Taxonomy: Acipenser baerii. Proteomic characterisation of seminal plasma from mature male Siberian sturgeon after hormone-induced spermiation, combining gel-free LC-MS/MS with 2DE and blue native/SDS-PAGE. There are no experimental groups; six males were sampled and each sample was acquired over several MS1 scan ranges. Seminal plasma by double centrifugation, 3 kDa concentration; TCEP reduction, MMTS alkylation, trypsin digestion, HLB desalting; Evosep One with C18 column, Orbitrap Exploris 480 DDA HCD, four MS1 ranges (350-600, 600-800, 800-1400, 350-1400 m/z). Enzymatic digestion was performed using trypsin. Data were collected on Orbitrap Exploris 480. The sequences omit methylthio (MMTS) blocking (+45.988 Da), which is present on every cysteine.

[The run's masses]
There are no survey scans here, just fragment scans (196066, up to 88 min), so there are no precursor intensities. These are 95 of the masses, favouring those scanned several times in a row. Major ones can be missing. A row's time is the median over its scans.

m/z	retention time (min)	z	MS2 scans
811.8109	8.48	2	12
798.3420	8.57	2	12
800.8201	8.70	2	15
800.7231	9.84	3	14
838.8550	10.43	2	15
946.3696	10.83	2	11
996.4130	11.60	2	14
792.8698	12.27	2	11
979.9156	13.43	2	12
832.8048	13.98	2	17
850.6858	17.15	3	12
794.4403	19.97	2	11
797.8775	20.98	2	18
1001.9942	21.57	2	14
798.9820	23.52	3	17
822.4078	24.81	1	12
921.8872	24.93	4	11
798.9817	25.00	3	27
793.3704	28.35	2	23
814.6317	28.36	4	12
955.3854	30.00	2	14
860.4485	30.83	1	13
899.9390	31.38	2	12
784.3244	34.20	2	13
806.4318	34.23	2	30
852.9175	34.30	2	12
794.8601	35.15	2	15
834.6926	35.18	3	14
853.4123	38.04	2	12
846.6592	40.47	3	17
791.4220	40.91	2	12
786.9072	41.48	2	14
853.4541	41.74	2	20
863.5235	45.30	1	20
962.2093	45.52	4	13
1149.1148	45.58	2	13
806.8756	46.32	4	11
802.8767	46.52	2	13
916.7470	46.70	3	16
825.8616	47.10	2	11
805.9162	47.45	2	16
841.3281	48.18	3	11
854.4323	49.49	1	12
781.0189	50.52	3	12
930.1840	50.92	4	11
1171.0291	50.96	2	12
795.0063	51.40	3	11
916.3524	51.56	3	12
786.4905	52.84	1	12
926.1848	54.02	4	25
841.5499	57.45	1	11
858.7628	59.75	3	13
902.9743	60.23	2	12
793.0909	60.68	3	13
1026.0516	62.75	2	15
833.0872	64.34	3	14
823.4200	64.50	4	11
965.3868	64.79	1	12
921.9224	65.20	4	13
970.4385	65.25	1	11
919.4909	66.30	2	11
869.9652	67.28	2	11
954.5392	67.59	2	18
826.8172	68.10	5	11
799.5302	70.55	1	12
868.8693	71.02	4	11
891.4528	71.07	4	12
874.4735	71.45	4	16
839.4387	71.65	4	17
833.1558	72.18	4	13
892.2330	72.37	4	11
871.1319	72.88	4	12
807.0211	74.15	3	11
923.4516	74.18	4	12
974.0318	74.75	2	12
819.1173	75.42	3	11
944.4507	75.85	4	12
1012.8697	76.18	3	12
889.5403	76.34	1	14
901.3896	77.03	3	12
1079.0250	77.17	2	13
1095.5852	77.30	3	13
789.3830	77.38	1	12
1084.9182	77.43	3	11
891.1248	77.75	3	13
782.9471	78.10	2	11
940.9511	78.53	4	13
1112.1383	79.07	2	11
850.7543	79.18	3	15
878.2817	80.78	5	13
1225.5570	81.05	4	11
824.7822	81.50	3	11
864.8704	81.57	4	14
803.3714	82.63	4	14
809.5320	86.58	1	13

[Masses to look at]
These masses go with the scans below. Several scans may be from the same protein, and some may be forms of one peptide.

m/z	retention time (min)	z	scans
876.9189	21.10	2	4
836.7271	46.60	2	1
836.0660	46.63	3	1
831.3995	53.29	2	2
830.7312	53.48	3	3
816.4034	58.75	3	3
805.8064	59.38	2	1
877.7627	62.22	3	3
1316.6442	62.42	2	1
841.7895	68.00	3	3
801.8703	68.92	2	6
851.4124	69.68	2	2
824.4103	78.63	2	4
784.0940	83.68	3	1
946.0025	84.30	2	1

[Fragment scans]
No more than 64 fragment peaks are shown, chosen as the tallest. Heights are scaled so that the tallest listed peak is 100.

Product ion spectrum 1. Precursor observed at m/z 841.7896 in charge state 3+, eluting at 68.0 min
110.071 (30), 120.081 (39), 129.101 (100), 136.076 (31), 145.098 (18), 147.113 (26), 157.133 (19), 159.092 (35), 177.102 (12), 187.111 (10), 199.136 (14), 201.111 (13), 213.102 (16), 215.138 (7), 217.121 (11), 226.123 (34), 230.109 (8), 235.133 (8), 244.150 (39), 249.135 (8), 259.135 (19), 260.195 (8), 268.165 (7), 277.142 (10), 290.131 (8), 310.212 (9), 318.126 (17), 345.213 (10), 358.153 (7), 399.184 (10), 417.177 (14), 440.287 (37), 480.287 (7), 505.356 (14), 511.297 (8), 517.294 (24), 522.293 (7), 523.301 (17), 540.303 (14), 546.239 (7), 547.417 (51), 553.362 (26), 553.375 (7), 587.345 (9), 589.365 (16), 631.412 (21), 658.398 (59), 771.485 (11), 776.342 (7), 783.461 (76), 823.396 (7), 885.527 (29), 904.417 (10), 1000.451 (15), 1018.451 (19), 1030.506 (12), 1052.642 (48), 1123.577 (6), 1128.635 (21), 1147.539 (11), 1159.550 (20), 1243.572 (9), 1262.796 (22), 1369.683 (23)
Proposed peptides: {"DKPDWFTEKNPIGLVPVLETPK": 0.90}
From: Glutathione S-transferase omega (EOD39_10837, A0A444TWS7, Acipenser ruthenus)
Peak assignments: 129.101 y1-H2O, 783.461 y7, 1052.642 y10, 120.081 imm. F, 159.092 imm. W, 147.113 y1, 1262.796 y12, 540.303 internal-PVLET, 1147.539 b9, 345.213 y3, 1243.572 b10-H2O, 310.212 internal-LVP, 587.345 y5, 268.165 internal-PIG, 546.239 internal-PDWF

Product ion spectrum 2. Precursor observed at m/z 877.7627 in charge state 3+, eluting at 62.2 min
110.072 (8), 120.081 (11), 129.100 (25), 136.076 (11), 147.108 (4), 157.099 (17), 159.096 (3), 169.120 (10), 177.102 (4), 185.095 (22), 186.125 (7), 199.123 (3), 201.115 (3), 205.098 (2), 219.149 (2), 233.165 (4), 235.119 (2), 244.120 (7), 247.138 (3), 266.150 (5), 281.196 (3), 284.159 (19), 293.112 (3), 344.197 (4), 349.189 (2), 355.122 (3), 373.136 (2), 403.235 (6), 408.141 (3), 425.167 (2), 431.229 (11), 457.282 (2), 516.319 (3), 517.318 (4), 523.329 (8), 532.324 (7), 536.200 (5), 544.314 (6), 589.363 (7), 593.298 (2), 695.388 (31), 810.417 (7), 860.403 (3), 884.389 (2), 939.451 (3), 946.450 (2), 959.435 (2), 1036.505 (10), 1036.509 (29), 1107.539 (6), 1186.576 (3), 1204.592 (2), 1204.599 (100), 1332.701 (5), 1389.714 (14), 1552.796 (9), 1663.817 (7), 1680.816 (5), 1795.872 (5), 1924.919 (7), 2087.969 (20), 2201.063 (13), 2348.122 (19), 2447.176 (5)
Proposed peptides: {"SPVFLYEDQYGKPAPEDYPLFR": 0.99}
From: Collagen alpha-1(XI) chain (EOD39_4075, A0A444UJU3, Acipenser ruthenus)
Peak assignments: 1204.599 y10, 695.388 y5, 1036.509 y8, 185.095 b2, 2087.969 y17, 284.159 b3, 2348.122 y19, 157.099 a2, 1389.714 y12, 2201.063 y18, 120.081 imm. F, 136.076 imm. Y, 431.229 b4, 1552.796 y13, 532.324 y4, 186.125 internal-GK, 1924.919 y16, 810.417 y6, 1663.817 y14-NH3, 544.314 b5, 403.235 a4, 1107.539 y9, 266.150 b3-H2O, 1795.872 y15, 536.200 internal-YEDQ, 1332.701 y11, 2447.176 y20, 1680.816 y14, 344.197 internal-PVF, 939.451 y7, 516.319 a5, 293.112 internal-YE, 408.141 internal-YED, 1186.576 y10-H2O, 355.122 internal-EDQ-H2O, 349.189 internal-YGK, 373.136 internal-EDQ, 457.282 internal-PVFL

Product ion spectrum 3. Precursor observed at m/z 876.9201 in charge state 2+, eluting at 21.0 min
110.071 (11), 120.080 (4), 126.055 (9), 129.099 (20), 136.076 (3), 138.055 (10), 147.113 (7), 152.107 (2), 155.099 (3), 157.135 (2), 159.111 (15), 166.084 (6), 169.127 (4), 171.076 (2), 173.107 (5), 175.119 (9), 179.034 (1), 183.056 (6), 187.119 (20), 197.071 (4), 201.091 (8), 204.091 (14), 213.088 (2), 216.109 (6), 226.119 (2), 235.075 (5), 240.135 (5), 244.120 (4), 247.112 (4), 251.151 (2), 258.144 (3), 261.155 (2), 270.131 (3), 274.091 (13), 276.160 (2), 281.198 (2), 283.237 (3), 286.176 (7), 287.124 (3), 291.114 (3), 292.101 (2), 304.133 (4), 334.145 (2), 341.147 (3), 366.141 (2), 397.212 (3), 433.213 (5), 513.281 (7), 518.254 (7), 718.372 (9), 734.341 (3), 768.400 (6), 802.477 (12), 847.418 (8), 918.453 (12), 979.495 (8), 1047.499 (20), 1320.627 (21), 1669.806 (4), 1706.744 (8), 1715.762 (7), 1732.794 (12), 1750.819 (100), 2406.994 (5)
Proposed peptides: {"SVVM[Oxidation]SSVEAESLNQEK": 0.99}
From: Agouti-signaling protein 2b (AGRP, A0AAD8GD40, Acipenser oxyrinchus)
Peak assignments: 1320.627 y12, 1047.499 y9, 159.111 a2, 918.453 y8, 718.372 y6, 847.418 y7, 147.113 y1, 518.254 y4, 286.176 b3, 433.213 b4, 734.341 y13^2, 258.144 y2-H2O, 334.145 internal-VM[Oxidation]S, 276.160 y2

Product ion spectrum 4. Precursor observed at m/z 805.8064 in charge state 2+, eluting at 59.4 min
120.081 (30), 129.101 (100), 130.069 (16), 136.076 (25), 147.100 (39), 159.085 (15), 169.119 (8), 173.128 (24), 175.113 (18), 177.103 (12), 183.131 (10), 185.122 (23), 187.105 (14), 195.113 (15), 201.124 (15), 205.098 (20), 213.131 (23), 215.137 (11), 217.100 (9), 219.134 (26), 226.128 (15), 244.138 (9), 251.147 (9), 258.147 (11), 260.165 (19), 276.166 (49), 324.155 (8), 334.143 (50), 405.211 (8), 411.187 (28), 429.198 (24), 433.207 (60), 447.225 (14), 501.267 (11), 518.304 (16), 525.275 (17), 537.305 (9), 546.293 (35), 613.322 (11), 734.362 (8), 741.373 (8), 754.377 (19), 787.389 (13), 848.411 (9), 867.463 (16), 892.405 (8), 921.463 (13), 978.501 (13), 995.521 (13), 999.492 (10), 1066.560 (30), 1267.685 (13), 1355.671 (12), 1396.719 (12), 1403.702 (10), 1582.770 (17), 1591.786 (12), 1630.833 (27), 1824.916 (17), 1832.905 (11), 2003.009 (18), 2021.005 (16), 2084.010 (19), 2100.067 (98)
Proposed peptides: no confident match

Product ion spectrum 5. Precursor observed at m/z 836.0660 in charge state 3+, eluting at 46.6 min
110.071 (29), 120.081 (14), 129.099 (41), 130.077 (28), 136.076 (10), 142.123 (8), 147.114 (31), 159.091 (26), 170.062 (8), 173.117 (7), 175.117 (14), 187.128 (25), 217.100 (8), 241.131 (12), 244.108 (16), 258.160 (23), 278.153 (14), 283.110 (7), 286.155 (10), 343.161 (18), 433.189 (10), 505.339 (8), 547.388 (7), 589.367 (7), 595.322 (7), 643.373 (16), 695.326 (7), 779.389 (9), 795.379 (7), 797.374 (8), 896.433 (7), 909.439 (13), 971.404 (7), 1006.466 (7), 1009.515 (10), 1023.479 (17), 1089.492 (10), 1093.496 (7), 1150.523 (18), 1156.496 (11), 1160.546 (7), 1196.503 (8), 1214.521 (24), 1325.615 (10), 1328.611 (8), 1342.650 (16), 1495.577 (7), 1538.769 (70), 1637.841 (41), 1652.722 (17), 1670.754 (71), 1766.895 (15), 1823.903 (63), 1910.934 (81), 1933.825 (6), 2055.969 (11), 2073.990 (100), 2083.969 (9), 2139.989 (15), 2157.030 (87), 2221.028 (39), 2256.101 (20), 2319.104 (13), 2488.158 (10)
Proposed peptides: {"WVM[Oxidation]YSGEVPVPRPGACINNQAR": 0.99}
From: Semaphorin-4E-like (sema4e, A0AAD8CUV0, Acipenser oxyrinchus)
Peak assignments: 2073.990 y19, 2157.030 y20-CH4SO, 1910.934 y18, 1538.769 y14, 1823.903 y17, 1637.841 y15, 2221.028 y20, 159.091 imm. W, 258.160 a2, 2256.101 y21-CH4SO, 1342.650 y12, 1766.895 y16, 175.117 y1, 2055.969 y19-H2O, 1089.492 y10, 1325.615 y12-NH3, 136.076 imm. Y, 433.189 b3, 286.155 b2, 1160.546 y21^2

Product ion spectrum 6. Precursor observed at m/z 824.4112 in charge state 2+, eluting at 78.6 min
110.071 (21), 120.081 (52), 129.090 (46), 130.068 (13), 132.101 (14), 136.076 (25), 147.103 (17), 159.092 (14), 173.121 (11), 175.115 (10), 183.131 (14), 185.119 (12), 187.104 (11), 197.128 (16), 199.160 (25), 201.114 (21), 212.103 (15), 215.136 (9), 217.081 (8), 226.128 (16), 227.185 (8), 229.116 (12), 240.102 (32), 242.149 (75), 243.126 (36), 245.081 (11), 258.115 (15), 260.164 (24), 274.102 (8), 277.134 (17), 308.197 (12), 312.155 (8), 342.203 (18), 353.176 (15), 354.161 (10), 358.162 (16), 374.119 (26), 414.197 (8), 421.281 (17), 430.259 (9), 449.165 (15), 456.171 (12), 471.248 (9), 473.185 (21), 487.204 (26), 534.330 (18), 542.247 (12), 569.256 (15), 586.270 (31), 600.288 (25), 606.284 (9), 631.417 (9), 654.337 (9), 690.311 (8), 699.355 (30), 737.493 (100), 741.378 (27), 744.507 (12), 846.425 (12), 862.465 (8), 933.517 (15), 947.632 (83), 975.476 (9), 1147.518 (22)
Proposed peptides: {"ILDEEVFEGDIQQL": 0.98}
From: Collagen alpha-1(XI) chain (EOD39_4075, A0A444UJU3, Acipenser ruthenus)
Peak assignments: 242.149 y2-H2O, 120.081 imm. F, 699.355 b6, 600.288 b5, 260.164 y2, 1147.518 b10, 342.203 b3, 132.101 y1, 846.425 b7, 471.248 b4, 975.476 b8

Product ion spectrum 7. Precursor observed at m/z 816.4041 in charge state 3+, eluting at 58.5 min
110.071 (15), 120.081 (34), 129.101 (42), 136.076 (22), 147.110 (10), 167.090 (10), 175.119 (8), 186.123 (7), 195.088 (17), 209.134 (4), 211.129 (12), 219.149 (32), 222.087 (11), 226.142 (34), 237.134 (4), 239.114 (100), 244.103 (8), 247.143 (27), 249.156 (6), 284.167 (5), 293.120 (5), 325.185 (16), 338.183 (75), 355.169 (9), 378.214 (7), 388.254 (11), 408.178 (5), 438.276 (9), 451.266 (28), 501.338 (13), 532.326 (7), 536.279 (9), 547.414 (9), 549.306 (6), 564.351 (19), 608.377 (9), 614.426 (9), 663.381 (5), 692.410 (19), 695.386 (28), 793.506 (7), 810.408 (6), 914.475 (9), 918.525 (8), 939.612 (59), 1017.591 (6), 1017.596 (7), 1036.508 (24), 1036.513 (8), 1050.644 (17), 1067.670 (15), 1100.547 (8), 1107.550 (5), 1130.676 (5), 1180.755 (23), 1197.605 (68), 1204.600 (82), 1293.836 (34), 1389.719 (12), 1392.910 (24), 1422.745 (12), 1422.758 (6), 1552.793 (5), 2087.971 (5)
Against scan 2, the neutral mass is about 184.08 Da lighter. Shared peaks include that scan's y5, y6, y8, y9, y10, y12, y13 and y17.
Proposed peptides: {"VFLYEDQYGKPAPEDYPLFR": 0.99}
From: Collagen alpha-1(XI) chain (EOD39_4075, A0A444UJU3, Acipenser ruthenus)
Peak assignments: 1204.600 y10, 120.081 imm. F, 219.149 a2, 695.386 y5, 247.143 b2, 1036.508 y8, 136.076 imm. Y, 1389.719 y12, 175.119 y1, 532.326 y4, 810.408 y6, 2087.971 y17, 1107.550 y9, 1552.793 y13

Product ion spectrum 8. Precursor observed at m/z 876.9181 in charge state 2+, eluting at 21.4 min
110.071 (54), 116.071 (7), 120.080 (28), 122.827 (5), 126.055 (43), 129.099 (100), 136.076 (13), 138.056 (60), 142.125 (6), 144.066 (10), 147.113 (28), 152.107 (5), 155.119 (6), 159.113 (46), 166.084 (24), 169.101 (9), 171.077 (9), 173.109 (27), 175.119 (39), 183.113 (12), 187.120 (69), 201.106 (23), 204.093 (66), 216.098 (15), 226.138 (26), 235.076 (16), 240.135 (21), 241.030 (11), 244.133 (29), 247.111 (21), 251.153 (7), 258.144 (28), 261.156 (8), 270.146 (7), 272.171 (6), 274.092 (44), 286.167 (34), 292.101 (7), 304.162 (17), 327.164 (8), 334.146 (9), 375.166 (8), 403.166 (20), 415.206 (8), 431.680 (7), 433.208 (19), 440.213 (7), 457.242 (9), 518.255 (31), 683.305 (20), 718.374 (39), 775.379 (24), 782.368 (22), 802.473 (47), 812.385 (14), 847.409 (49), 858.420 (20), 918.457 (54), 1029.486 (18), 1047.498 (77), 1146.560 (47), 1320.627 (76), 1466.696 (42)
The same precursor as scan 3 and at about the same time. Recurring here: that scan's b4, y1, y4, y6, y7, y8, y9 and y12.
Proposed peptides: {"SVVM[Oxidation]SSVEAESLNQEK": 0.99}
From: Agouti-signaling protein 2b (AGRP, A0AAD8GD40, Acipenser oxyrinchus)
Peak assignments: 1047.498 y9, 1320.627 y12, 918.457 y8, 847.409 y7, 1146.560 y10, 159.113 a2, 718.374 y6, 518.255 y4, 258.144 y2-H2O, 147.113 y1, 433.208 b4, 1029.486 y9-H2O, 415.206 b4-H2O

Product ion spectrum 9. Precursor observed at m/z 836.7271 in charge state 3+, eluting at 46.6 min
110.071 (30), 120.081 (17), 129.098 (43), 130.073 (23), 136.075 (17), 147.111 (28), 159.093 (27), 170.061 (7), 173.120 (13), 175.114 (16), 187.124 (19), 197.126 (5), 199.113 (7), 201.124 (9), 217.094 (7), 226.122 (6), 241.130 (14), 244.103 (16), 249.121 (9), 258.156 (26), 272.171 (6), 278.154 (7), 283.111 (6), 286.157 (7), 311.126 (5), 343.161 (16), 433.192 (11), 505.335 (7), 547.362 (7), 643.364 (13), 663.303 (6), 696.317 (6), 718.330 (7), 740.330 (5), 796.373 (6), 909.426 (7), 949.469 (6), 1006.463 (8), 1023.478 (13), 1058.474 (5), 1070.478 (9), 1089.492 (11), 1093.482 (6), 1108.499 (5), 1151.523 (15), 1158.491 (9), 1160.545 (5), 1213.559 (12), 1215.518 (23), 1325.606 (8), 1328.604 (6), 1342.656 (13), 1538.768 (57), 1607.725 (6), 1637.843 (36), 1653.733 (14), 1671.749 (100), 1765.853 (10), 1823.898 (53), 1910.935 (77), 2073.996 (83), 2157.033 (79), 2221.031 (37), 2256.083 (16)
Proposed peptides: {"WVM[Oxidation]YSGEVPVPRPGACINNQAR picked at isotope +2": 0.75, "something unlisted": 0.25}
From: Semaphorin-4E-like (sema4e, A0AAD8CUV0, Acipenser oxyrinchus), if the peptide is right
Peak assignments: 2073.996 y19, 2157.033 y20-CH4SO, 1910.935 y18, 1538.768 y14, 1823.898 y17, 2221.031 y20, 1637.843 y15, 159.093 imm. W, 136.075 imm. Y, 1342.656 y12, 1089.492 y10, 433.192 b3, 286.157 b2, 1160.545 y21^2, 1058.474 b19-NH3^2

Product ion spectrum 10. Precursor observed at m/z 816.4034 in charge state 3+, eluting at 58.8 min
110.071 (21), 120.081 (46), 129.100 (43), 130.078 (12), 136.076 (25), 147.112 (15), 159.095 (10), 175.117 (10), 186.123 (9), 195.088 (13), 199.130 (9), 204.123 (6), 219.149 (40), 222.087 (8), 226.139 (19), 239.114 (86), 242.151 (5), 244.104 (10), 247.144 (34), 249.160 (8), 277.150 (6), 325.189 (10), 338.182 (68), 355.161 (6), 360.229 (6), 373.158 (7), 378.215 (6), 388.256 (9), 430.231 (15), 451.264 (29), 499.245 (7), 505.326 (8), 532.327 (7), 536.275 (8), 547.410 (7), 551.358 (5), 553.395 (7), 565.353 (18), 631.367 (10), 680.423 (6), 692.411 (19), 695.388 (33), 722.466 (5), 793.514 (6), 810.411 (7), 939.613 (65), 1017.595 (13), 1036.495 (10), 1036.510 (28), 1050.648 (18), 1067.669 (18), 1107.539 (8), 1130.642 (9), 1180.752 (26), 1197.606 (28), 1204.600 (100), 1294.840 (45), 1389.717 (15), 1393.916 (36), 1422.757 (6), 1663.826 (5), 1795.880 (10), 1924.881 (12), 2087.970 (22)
Same precursor as scan 7 and at about the same time. The peaks in common include scan 7's y4, y5, y6, y8, y9, y10, y12 and y17.
Proposed peptides: {"VFLYEDQYGKPAPEDYPLFR": 0.99}
From: Collagen alpha-1(XI) chain (EOD39_4075, A0A444UJU3, Acipenser ruthenus)
Peak assignments: 1204.600 y10, 120.081 imm. F, 219.149 a2, 247.144 b2, 695.388 y5, 1036.510 y8, 136.076 imm. Y, 2087.970 y17, 1389.717 y12, 1924.881 y16, 175.117 y1, 1795.880 y15, 1107.539 y9, 532.327 y4, 810.411 y6, 360.229 b3, 1663.826 y14-NH3

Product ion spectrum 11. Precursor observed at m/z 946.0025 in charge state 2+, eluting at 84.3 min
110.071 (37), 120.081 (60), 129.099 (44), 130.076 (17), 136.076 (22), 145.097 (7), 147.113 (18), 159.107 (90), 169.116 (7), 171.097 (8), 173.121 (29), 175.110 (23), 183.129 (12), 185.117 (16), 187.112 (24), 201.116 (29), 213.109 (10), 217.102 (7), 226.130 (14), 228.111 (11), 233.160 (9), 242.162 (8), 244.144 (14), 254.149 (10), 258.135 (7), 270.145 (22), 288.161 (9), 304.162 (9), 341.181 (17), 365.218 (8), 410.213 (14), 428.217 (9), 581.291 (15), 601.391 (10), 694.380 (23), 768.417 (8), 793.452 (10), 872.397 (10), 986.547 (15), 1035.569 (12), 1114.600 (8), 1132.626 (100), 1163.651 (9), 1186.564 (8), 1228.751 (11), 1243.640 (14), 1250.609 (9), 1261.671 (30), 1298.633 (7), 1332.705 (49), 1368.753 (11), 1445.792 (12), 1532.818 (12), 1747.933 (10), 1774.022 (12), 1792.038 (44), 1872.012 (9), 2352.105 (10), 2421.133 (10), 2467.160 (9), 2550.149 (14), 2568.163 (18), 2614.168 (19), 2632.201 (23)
Proposed peptides: {"SLSASLAEPELVLTDFAK": 0.99}
From: E1 ubiquitin-activating enzyme (EOD39_15388, A0A662YJI9, Acipenser ruthenus)
Peak assignments: 1132.626 y10, 120.081 imm. F, 1332.705 y12, 1261.671 y11, 694.380 y6, 270.145 b3-H2O, 147.113 y1, 341.181 b4-H2O, 581.291 y5, 1243.640 y11-H2O, 1445.792 y13, 1532.818 y14, 1035.569 y9, 793.452 y7, 428.217 b5-H2O, 365.218 y3, 1114.600 y10-H2O

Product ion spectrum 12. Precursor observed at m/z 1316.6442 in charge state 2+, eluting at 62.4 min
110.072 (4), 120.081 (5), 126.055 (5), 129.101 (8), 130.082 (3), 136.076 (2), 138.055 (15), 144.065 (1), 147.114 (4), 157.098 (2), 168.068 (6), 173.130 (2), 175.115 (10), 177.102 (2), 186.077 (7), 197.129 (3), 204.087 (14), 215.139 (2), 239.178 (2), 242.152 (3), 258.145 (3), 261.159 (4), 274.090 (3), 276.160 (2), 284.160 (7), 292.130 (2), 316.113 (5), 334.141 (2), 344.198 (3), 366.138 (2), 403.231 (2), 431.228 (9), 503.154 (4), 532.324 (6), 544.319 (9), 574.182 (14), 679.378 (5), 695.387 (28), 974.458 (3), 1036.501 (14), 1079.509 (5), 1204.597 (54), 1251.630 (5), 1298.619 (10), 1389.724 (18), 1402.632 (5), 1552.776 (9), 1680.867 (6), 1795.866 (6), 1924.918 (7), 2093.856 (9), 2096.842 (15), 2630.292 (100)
Proposed peptides: {"SPVFLYEDQYGKPAPEDYPLFR picked at isotope +1": 0.99}
From: Collagen alpha-1(XI) chain (EOD39_4075, A0A444UJU3, Acipenser ruthenus)
Peak assignments: 1204.597 y10, 695.387 y5, 1389.724 y12, 1036.501 y8, 431.228 b4, 544.319 b5, 1552.776 y13, 284.160 b3, 1924.918 y16, 1795.866 y15, 532.324 y4, 120.081 imm. F, 1079.509 b9, 344.198 internal-PVF, 157.098 a2, 136.076 imm. Y, 403.231 a4

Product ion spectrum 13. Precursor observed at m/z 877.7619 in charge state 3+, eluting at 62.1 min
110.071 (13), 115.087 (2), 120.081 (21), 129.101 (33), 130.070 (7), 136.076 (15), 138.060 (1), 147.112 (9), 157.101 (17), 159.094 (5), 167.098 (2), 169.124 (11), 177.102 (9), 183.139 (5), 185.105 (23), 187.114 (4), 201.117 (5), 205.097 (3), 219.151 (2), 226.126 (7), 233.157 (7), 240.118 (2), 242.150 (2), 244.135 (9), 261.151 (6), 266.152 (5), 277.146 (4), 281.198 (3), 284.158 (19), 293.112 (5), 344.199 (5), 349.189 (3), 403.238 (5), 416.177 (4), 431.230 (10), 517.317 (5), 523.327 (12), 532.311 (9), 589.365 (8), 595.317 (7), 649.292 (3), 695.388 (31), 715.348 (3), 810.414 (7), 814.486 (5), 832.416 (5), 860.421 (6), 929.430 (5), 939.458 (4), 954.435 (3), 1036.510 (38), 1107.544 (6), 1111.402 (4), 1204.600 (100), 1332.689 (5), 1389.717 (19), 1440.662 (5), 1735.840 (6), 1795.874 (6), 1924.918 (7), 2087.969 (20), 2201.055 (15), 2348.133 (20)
Same precursor as scan 2 and at about the same time. Recurring here: that scan's y10, y11, y12, y15, y16, y17, y18 and y19.
Proposed peptides: {"SPVFLYEDQYGKPAPEDYPLFR": 0.99}
From: Collagen alpha-1(XI) chain (EOD39_4075, A0A444UJU3, Acipenser ruthenus)
Peak assignments: 1204.600 y10, 1036.510 y8, 695.388 y5, 120.081 imm. F, 2348.133 y19, 2087.969 y17, 284.158 b3, 1389.717 y12, 136.076 imm. Y, 2201.055 y18, 431.230 b4, 1924.918 y16, 810.414 y6, 1107.544 y9, 1795.874 y15, 293.112 internal-YE, 344.199 internal-PVF, 1332.689 y11, 266.152 b3-H2O, 832.416 y14-NH3^2, 939.458 y7, 954.435 y16-NH3^2, 349.189 internal-YGK

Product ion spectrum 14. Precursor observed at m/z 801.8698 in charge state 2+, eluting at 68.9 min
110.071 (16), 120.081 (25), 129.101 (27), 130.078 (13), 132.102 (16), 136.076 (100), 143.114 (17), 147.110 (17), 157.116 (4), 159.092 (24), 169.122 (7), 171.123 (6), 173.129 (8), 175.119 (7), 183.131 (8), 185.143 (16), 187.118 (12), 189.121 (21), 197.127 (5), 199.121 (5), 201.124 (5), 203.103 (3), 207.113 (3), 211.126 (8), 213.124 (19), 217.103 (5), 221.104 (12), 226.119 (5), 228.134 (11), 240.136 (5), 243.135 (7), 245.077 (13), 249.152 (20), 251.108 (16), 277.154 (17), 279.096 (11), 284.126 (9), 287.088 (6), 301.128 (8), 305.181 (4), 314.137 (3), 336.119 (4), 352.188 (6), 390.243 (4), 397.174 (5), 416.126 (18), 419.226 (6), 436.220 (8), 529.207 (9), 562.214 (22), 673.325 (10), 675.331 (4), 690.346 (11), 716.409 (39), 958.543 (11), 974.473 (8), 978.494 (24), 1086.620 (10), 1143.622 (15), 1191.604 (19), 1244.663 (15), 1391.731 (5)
Proposed peptides: {"LYLEGNPDAYDYGL": 0.90}
From: Glutathione S-transferase omega (EOD39_10837, A0A444TWS7, Acipenser ruthenus)
Peak assignments: 136.076 imm. Y, 562.214 internal-PDAYD, 189.121 y2, 277.154 b2, 132.102 y1, 690.346 b6, 673.325 b6-NH3, 284.126 internal-PDA, 352.188 y3, 336.119 internal-DYG, 390.243 b3

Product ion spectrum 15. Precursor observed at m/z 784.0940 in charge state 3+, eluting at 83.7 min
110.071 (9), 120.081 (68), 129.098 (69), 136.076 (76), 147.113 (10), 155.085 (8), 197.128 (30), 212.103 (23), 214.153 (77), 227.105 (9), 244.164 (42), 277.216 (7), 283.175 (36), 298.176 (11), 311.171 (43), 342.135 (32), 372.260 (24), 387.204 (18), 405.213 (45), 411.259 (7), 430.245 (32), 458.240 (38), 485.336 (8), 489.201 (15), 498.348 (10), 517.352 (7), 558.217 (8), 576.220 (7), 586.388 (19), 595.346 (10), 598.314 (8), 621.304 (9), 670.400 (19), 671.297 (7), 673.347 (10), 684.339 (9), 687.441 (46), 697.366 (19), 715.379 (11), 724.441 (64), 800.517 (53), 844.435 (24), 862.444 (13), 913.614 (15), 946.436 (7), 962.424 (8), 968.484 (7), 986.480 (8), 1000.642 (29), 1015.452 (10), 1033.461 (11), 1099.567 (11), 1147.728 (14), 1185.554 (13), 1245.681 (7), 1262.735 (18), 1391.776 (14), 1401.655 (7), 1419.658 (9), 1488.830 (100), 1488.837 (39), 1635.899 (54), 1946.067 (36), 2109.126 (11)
Proposed peptides: {"QLYPGGVFPEDFSILTTIKPK": 0.99}
From: Collagen alpha-1(XI) chain (EOD39_4075, A0A444UJU3, Acipenser ruthenus)
Peak assignments: 1488.830 y13, 214.153 a2, 136.076 imm. Y, 120.081 imm. F, 1635.899 y14, 800.517 y7, 687.441 y6, 405.213 b3, 311.171 internal-PGGV, 244.164 y2, 458.240 internal-PGGVF, 1946.067 y18, 1000.642 y9, 844.435 b8-H2O, 372.260 y3, 212.103 internal-PGG, 586.388 y5, 697.366 b7-H2O, 387.204 b3-H2O, 1262.735 y11, 913.614 y8, 489.201 internal-FPED, 1391.776 y12, 1185.554 b11-H2O, 862.444 b8, 2109.126 y19, 715.379 b7, 147.113 y1, 1419.658 b13-H2O

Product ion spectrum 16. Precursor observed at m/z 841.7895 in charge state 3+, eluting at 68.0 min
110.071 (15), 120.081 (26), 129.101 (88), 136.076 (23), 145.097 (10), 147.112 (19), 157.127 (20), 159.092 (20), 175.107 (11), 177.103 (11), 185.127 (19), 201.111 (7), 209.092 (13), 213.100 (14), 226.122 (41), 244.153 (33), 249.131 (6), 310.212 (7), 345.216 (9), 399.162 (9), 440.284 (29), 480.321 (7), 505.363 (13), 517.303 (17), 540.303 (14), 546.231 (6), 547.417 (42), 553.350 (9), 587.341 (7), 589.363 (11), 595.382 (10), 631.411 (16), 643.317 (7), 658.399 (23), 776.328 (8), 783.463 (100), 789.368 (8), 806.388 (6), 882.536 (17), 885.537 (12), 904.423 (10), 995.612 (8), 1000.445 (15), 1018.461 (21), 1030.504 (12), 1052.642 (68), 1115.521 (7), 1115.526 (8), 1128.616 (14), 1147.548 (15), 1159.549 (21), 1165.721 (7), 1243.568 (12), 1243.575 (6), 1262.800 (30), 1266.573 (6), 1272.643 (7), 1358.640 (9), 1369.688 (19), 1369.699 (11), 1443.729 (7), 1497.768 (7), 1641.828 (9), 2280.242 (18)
The same precursor as scan 1 and at about the same time. Recurring here: scan 1's b9, y1, y3, y5, y7 and y10.
Proposed peptides: {"DKPDWFTEKNPIGLVPVLETPK": 0.99}
From: Glutathione S-transferase omega (EOD39_10837, A0A444TWS7, Acipenser ruthenus)
Peak assignments: 783.463 y7, 129.101 y1-H2O, 1052.642 y10, 226.122 b2-H2O, 120.081 imm. F, 159.092 imm. W, 147.112 y1, 2280.242 y20, 882.536 y8, 1147.548 b9, 540.303 internal-PVLET, 345.216 y3, 1641.828 b14, 1358.640 b11, 776.328 internal-PDWFTE, 789.368 b6, 995.612 y9, 480.321 internal-PIGLV, 1165.721 y11, 587.341 y5, 310.212 internal-LVP, 1243.575 b10-H2O

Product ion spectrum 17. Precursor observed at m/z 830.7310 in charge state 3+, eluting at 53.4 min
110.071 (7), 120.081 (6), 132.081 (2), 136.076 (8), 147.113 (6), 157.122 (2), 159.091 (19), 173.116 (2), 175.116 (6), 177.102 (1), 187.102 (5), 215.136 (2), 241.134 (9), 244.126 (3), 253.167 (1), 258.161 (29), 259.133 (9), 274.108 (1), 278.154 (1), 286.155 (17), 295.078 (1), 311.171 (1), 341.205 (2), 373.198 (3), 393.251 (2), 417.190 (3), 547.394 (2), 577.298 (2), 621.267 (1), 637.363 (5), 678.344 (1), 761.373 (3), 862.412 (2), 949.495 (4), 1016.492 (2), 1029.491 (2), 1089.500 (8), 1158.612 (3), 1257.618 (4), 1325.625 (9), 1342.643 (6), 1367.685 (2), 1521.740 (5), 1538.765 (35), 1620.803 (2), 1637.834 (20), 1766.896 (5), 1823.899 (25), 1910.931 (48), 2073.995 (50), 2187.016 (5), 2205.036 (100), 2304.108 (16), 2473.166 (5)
Relative to scan 5, this peptide measures about 16.01 Da lighter. Recurring here: scan 5's b2, y10, y12, y14, y15, y17, y18 and y19. Moved by the same mass: that scan's b3 to 417.190, y20 to 2205.036.
Proposed peptides: {"WVMYSGEVPVPRPGACINNQAR": 0.99}
From: Semaphorin-4E-like (sema4e, A0AAD8CUV0, Acipenser oxyrinchus)
Peak assignments: 2205.036 y20, 2073.995 y19, 1910.931 y18, 1538.765 y14, 258.161 a2, 1823.899 y17, 1637.834 y15, 159.091 imm. W, 286.155 b2, 2304.108 y21, 1325.625 y12-NH3, 136.076 imm. Y, 1089.500 y10, 1342.643 y12, 2187.016 y20-H2O, 1521.740 y14-NH3, 417.190 b3, 761.373 y14-NH3^2, 1620.803 y15-NH3, 393.251 internal-VPVP

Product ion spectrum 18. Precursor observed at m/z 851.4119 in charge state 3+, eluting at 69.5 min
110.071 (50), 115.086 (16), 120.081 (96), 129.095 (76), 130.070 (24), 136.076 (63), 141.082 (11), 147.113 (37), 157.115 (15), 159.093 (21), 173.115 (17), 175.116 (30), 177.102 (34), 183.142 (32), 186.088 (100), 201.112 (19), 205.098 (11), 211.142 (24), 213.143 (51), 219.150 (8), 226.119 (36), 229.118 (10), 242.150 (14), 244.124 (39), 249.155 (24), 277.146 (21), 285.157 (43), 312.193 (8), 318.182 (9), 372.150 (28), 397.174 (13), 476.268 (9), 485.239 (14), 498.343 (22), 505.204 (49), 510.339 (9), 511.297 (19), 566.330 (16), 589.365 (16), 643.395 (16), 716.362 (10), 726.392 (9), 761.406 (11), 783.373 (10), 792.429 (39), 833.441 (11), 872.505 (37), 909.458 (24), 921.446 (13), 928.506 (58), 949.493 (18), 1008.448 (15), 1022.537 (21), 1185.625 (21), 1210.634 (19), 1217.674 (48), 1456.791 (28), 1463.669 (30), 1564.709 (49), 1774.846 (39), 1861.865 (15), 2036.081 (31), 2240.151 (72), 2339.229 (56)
Proposed peptides: {"GQVIYESPITCEYLDEVYAGKK picked at isotope +1": 0.99}
From: Glutathione S-transferase omega (EOD39_10837, A0A444TWS7, Acipenser ruthenus)
Peak assignments: 186.088 b2, 136.076 imm. Y, 1564.709 y13, 285.157 b3, 1774.846 y15, 147.113 y1, 1463.669 y12, 909.458 y8, 1022.537 y9, 1185.625 y10, 566.330 y5, 1861.865 y16, 312.193 internal-PIT

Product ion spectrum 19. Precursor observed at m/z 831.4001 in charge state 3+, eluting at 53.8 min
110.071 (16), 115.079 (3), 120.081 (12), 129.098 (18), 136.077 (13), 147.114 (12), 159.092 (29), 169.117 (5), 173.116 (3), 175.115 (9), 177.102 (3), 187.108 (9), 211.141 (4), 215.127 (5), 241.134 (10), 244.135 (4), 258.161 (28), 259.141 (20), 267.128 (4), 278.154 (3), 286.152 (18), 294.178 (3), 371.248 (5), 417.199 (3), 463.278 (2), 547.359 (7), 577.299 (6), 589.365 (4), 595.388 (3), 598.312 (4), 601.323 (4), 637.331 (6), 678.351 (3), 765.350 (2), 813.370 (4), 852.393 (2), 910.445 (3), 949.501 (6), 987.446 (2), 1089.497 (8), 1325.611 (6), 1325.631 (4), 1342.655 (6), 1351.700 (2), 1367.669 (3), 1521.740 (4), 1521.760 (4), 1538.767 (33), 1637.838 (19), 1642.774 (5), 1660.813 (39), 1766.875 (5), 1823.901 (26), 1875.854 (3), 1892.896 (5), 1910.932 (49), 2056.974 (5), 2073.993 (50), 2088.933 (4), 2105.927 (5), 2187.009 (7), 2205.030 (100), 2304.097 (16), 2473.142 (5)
Proposed peptides: {"WVMYSGEVPVPRPGACINNQAR picked at isotope +2": 0.90}
From: Semaphorin-4E-like (sema4e, A0AAD8CUV0, Acipenser oxyrinchus)
Peak assignments: 2205.030 y20, 2073.993 y19, 1910.932 y18, 1538.767 y14, 159.092 imm. W, 258.161 a2, 1823.901 y17, 1637.838 y15, 286.152 b2, 2304.097 y21, 136.077 imm. Y, 1089.497 y10, 2187.009 y20-H2O, 1325.611 y12-NH3, 1342.655 y12, 2056.974 y19-NH3, 1766.875 y16, 1521.740 y14-NH3, 417.199 b3

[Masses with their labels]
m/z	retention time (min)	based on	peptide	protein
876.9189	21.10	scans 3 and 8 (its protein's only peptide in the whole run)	SVVM[Oxidation]SSVEAESLNQEK	AGRP (rests on one peptide)
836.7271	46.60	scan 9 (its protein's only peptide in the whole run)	WVM[Oxidation]YSGEVPVPRPGACINNQAR picked at isotope +2 (uncertain)	sema4e, if the peptide is right (rests on one peptide)
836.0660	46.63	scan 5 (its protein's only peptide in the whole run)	WVM[Oxidation]YSGEVPVPRPGACINNQAR	sema4e (rests on one peptide)
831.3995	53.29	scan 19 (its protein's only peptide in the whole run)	WVMYSGEVPVPRPGACINNQAR picked at isotope +2	sema4e (rests on one peptide)
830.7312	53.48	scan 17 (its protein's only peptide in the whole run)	WVMYSGEVPVPRPGACINNQAR	sema4e (rests on one peptide)
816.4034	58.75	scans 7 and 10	VFLYEDQYGKPAPEDYPLFR	Collagen alpha-1(XI) chain (A0A444UJU3)
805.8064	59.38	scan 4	unlabelled	-
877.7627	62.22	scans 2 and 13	SPVFLYEDQYGKPAPEDYPLFR	Collagen alpha-1(XI) chain (A0A444UJU3)
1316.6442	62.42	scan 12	SPVFLYEDQYGKPAPEDYPLFR picked at isotope +1	Collagen alpha-1(XI) chain (A0A444UJU3)
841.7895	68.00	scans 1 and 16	DKPDWFTEKNPIGLVPVLETPK	Glutathione S-transferase omega (A0A444TWS7)
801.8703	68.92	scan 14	LYLEGNPDAYDYGL	Glutathione S-transferase omega (A0A444TWS7)
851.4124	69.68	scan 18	GQVIYESPITCEYLDEVYAGKK picked at isotope +1	Glutathione S-transferase omega (A0A444TWS7)
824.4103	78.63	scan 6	ILDEEVFEGDIQQL	Collagen alpha-1(XI) chain (A0A444UJU3)
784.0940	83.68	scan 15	QLYPGGVFPEDFSILTTIKPK	Collagen alpha-1(XI) chain (A0A444UJU3)
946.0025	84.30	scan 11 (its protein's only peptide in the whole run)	SLSASLAEPELVLTDFAK	E1 ubiquitin-activating enzyme (A0A662YJI9) (rests on one peptide)

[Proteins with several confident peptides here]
- Scans 1, 14, 16 and 18: 3 peptides of Glutathione S-transferase omega (EOD39_10837, A0A444TWS7, Acipenser ruthenus). These scans cover residues 60-103 and 231-244 of its 244 residues.
- Scans 2, 6, 7, 10, 12, 13 and 15: 4 peptides of Collagen alpha-1(XI) chain (EOD39_4075, A0A444UJU3, Acipenser ruthenus). These scans cover residues 87-107, 133-154 and 209-222 of its 1701 residues.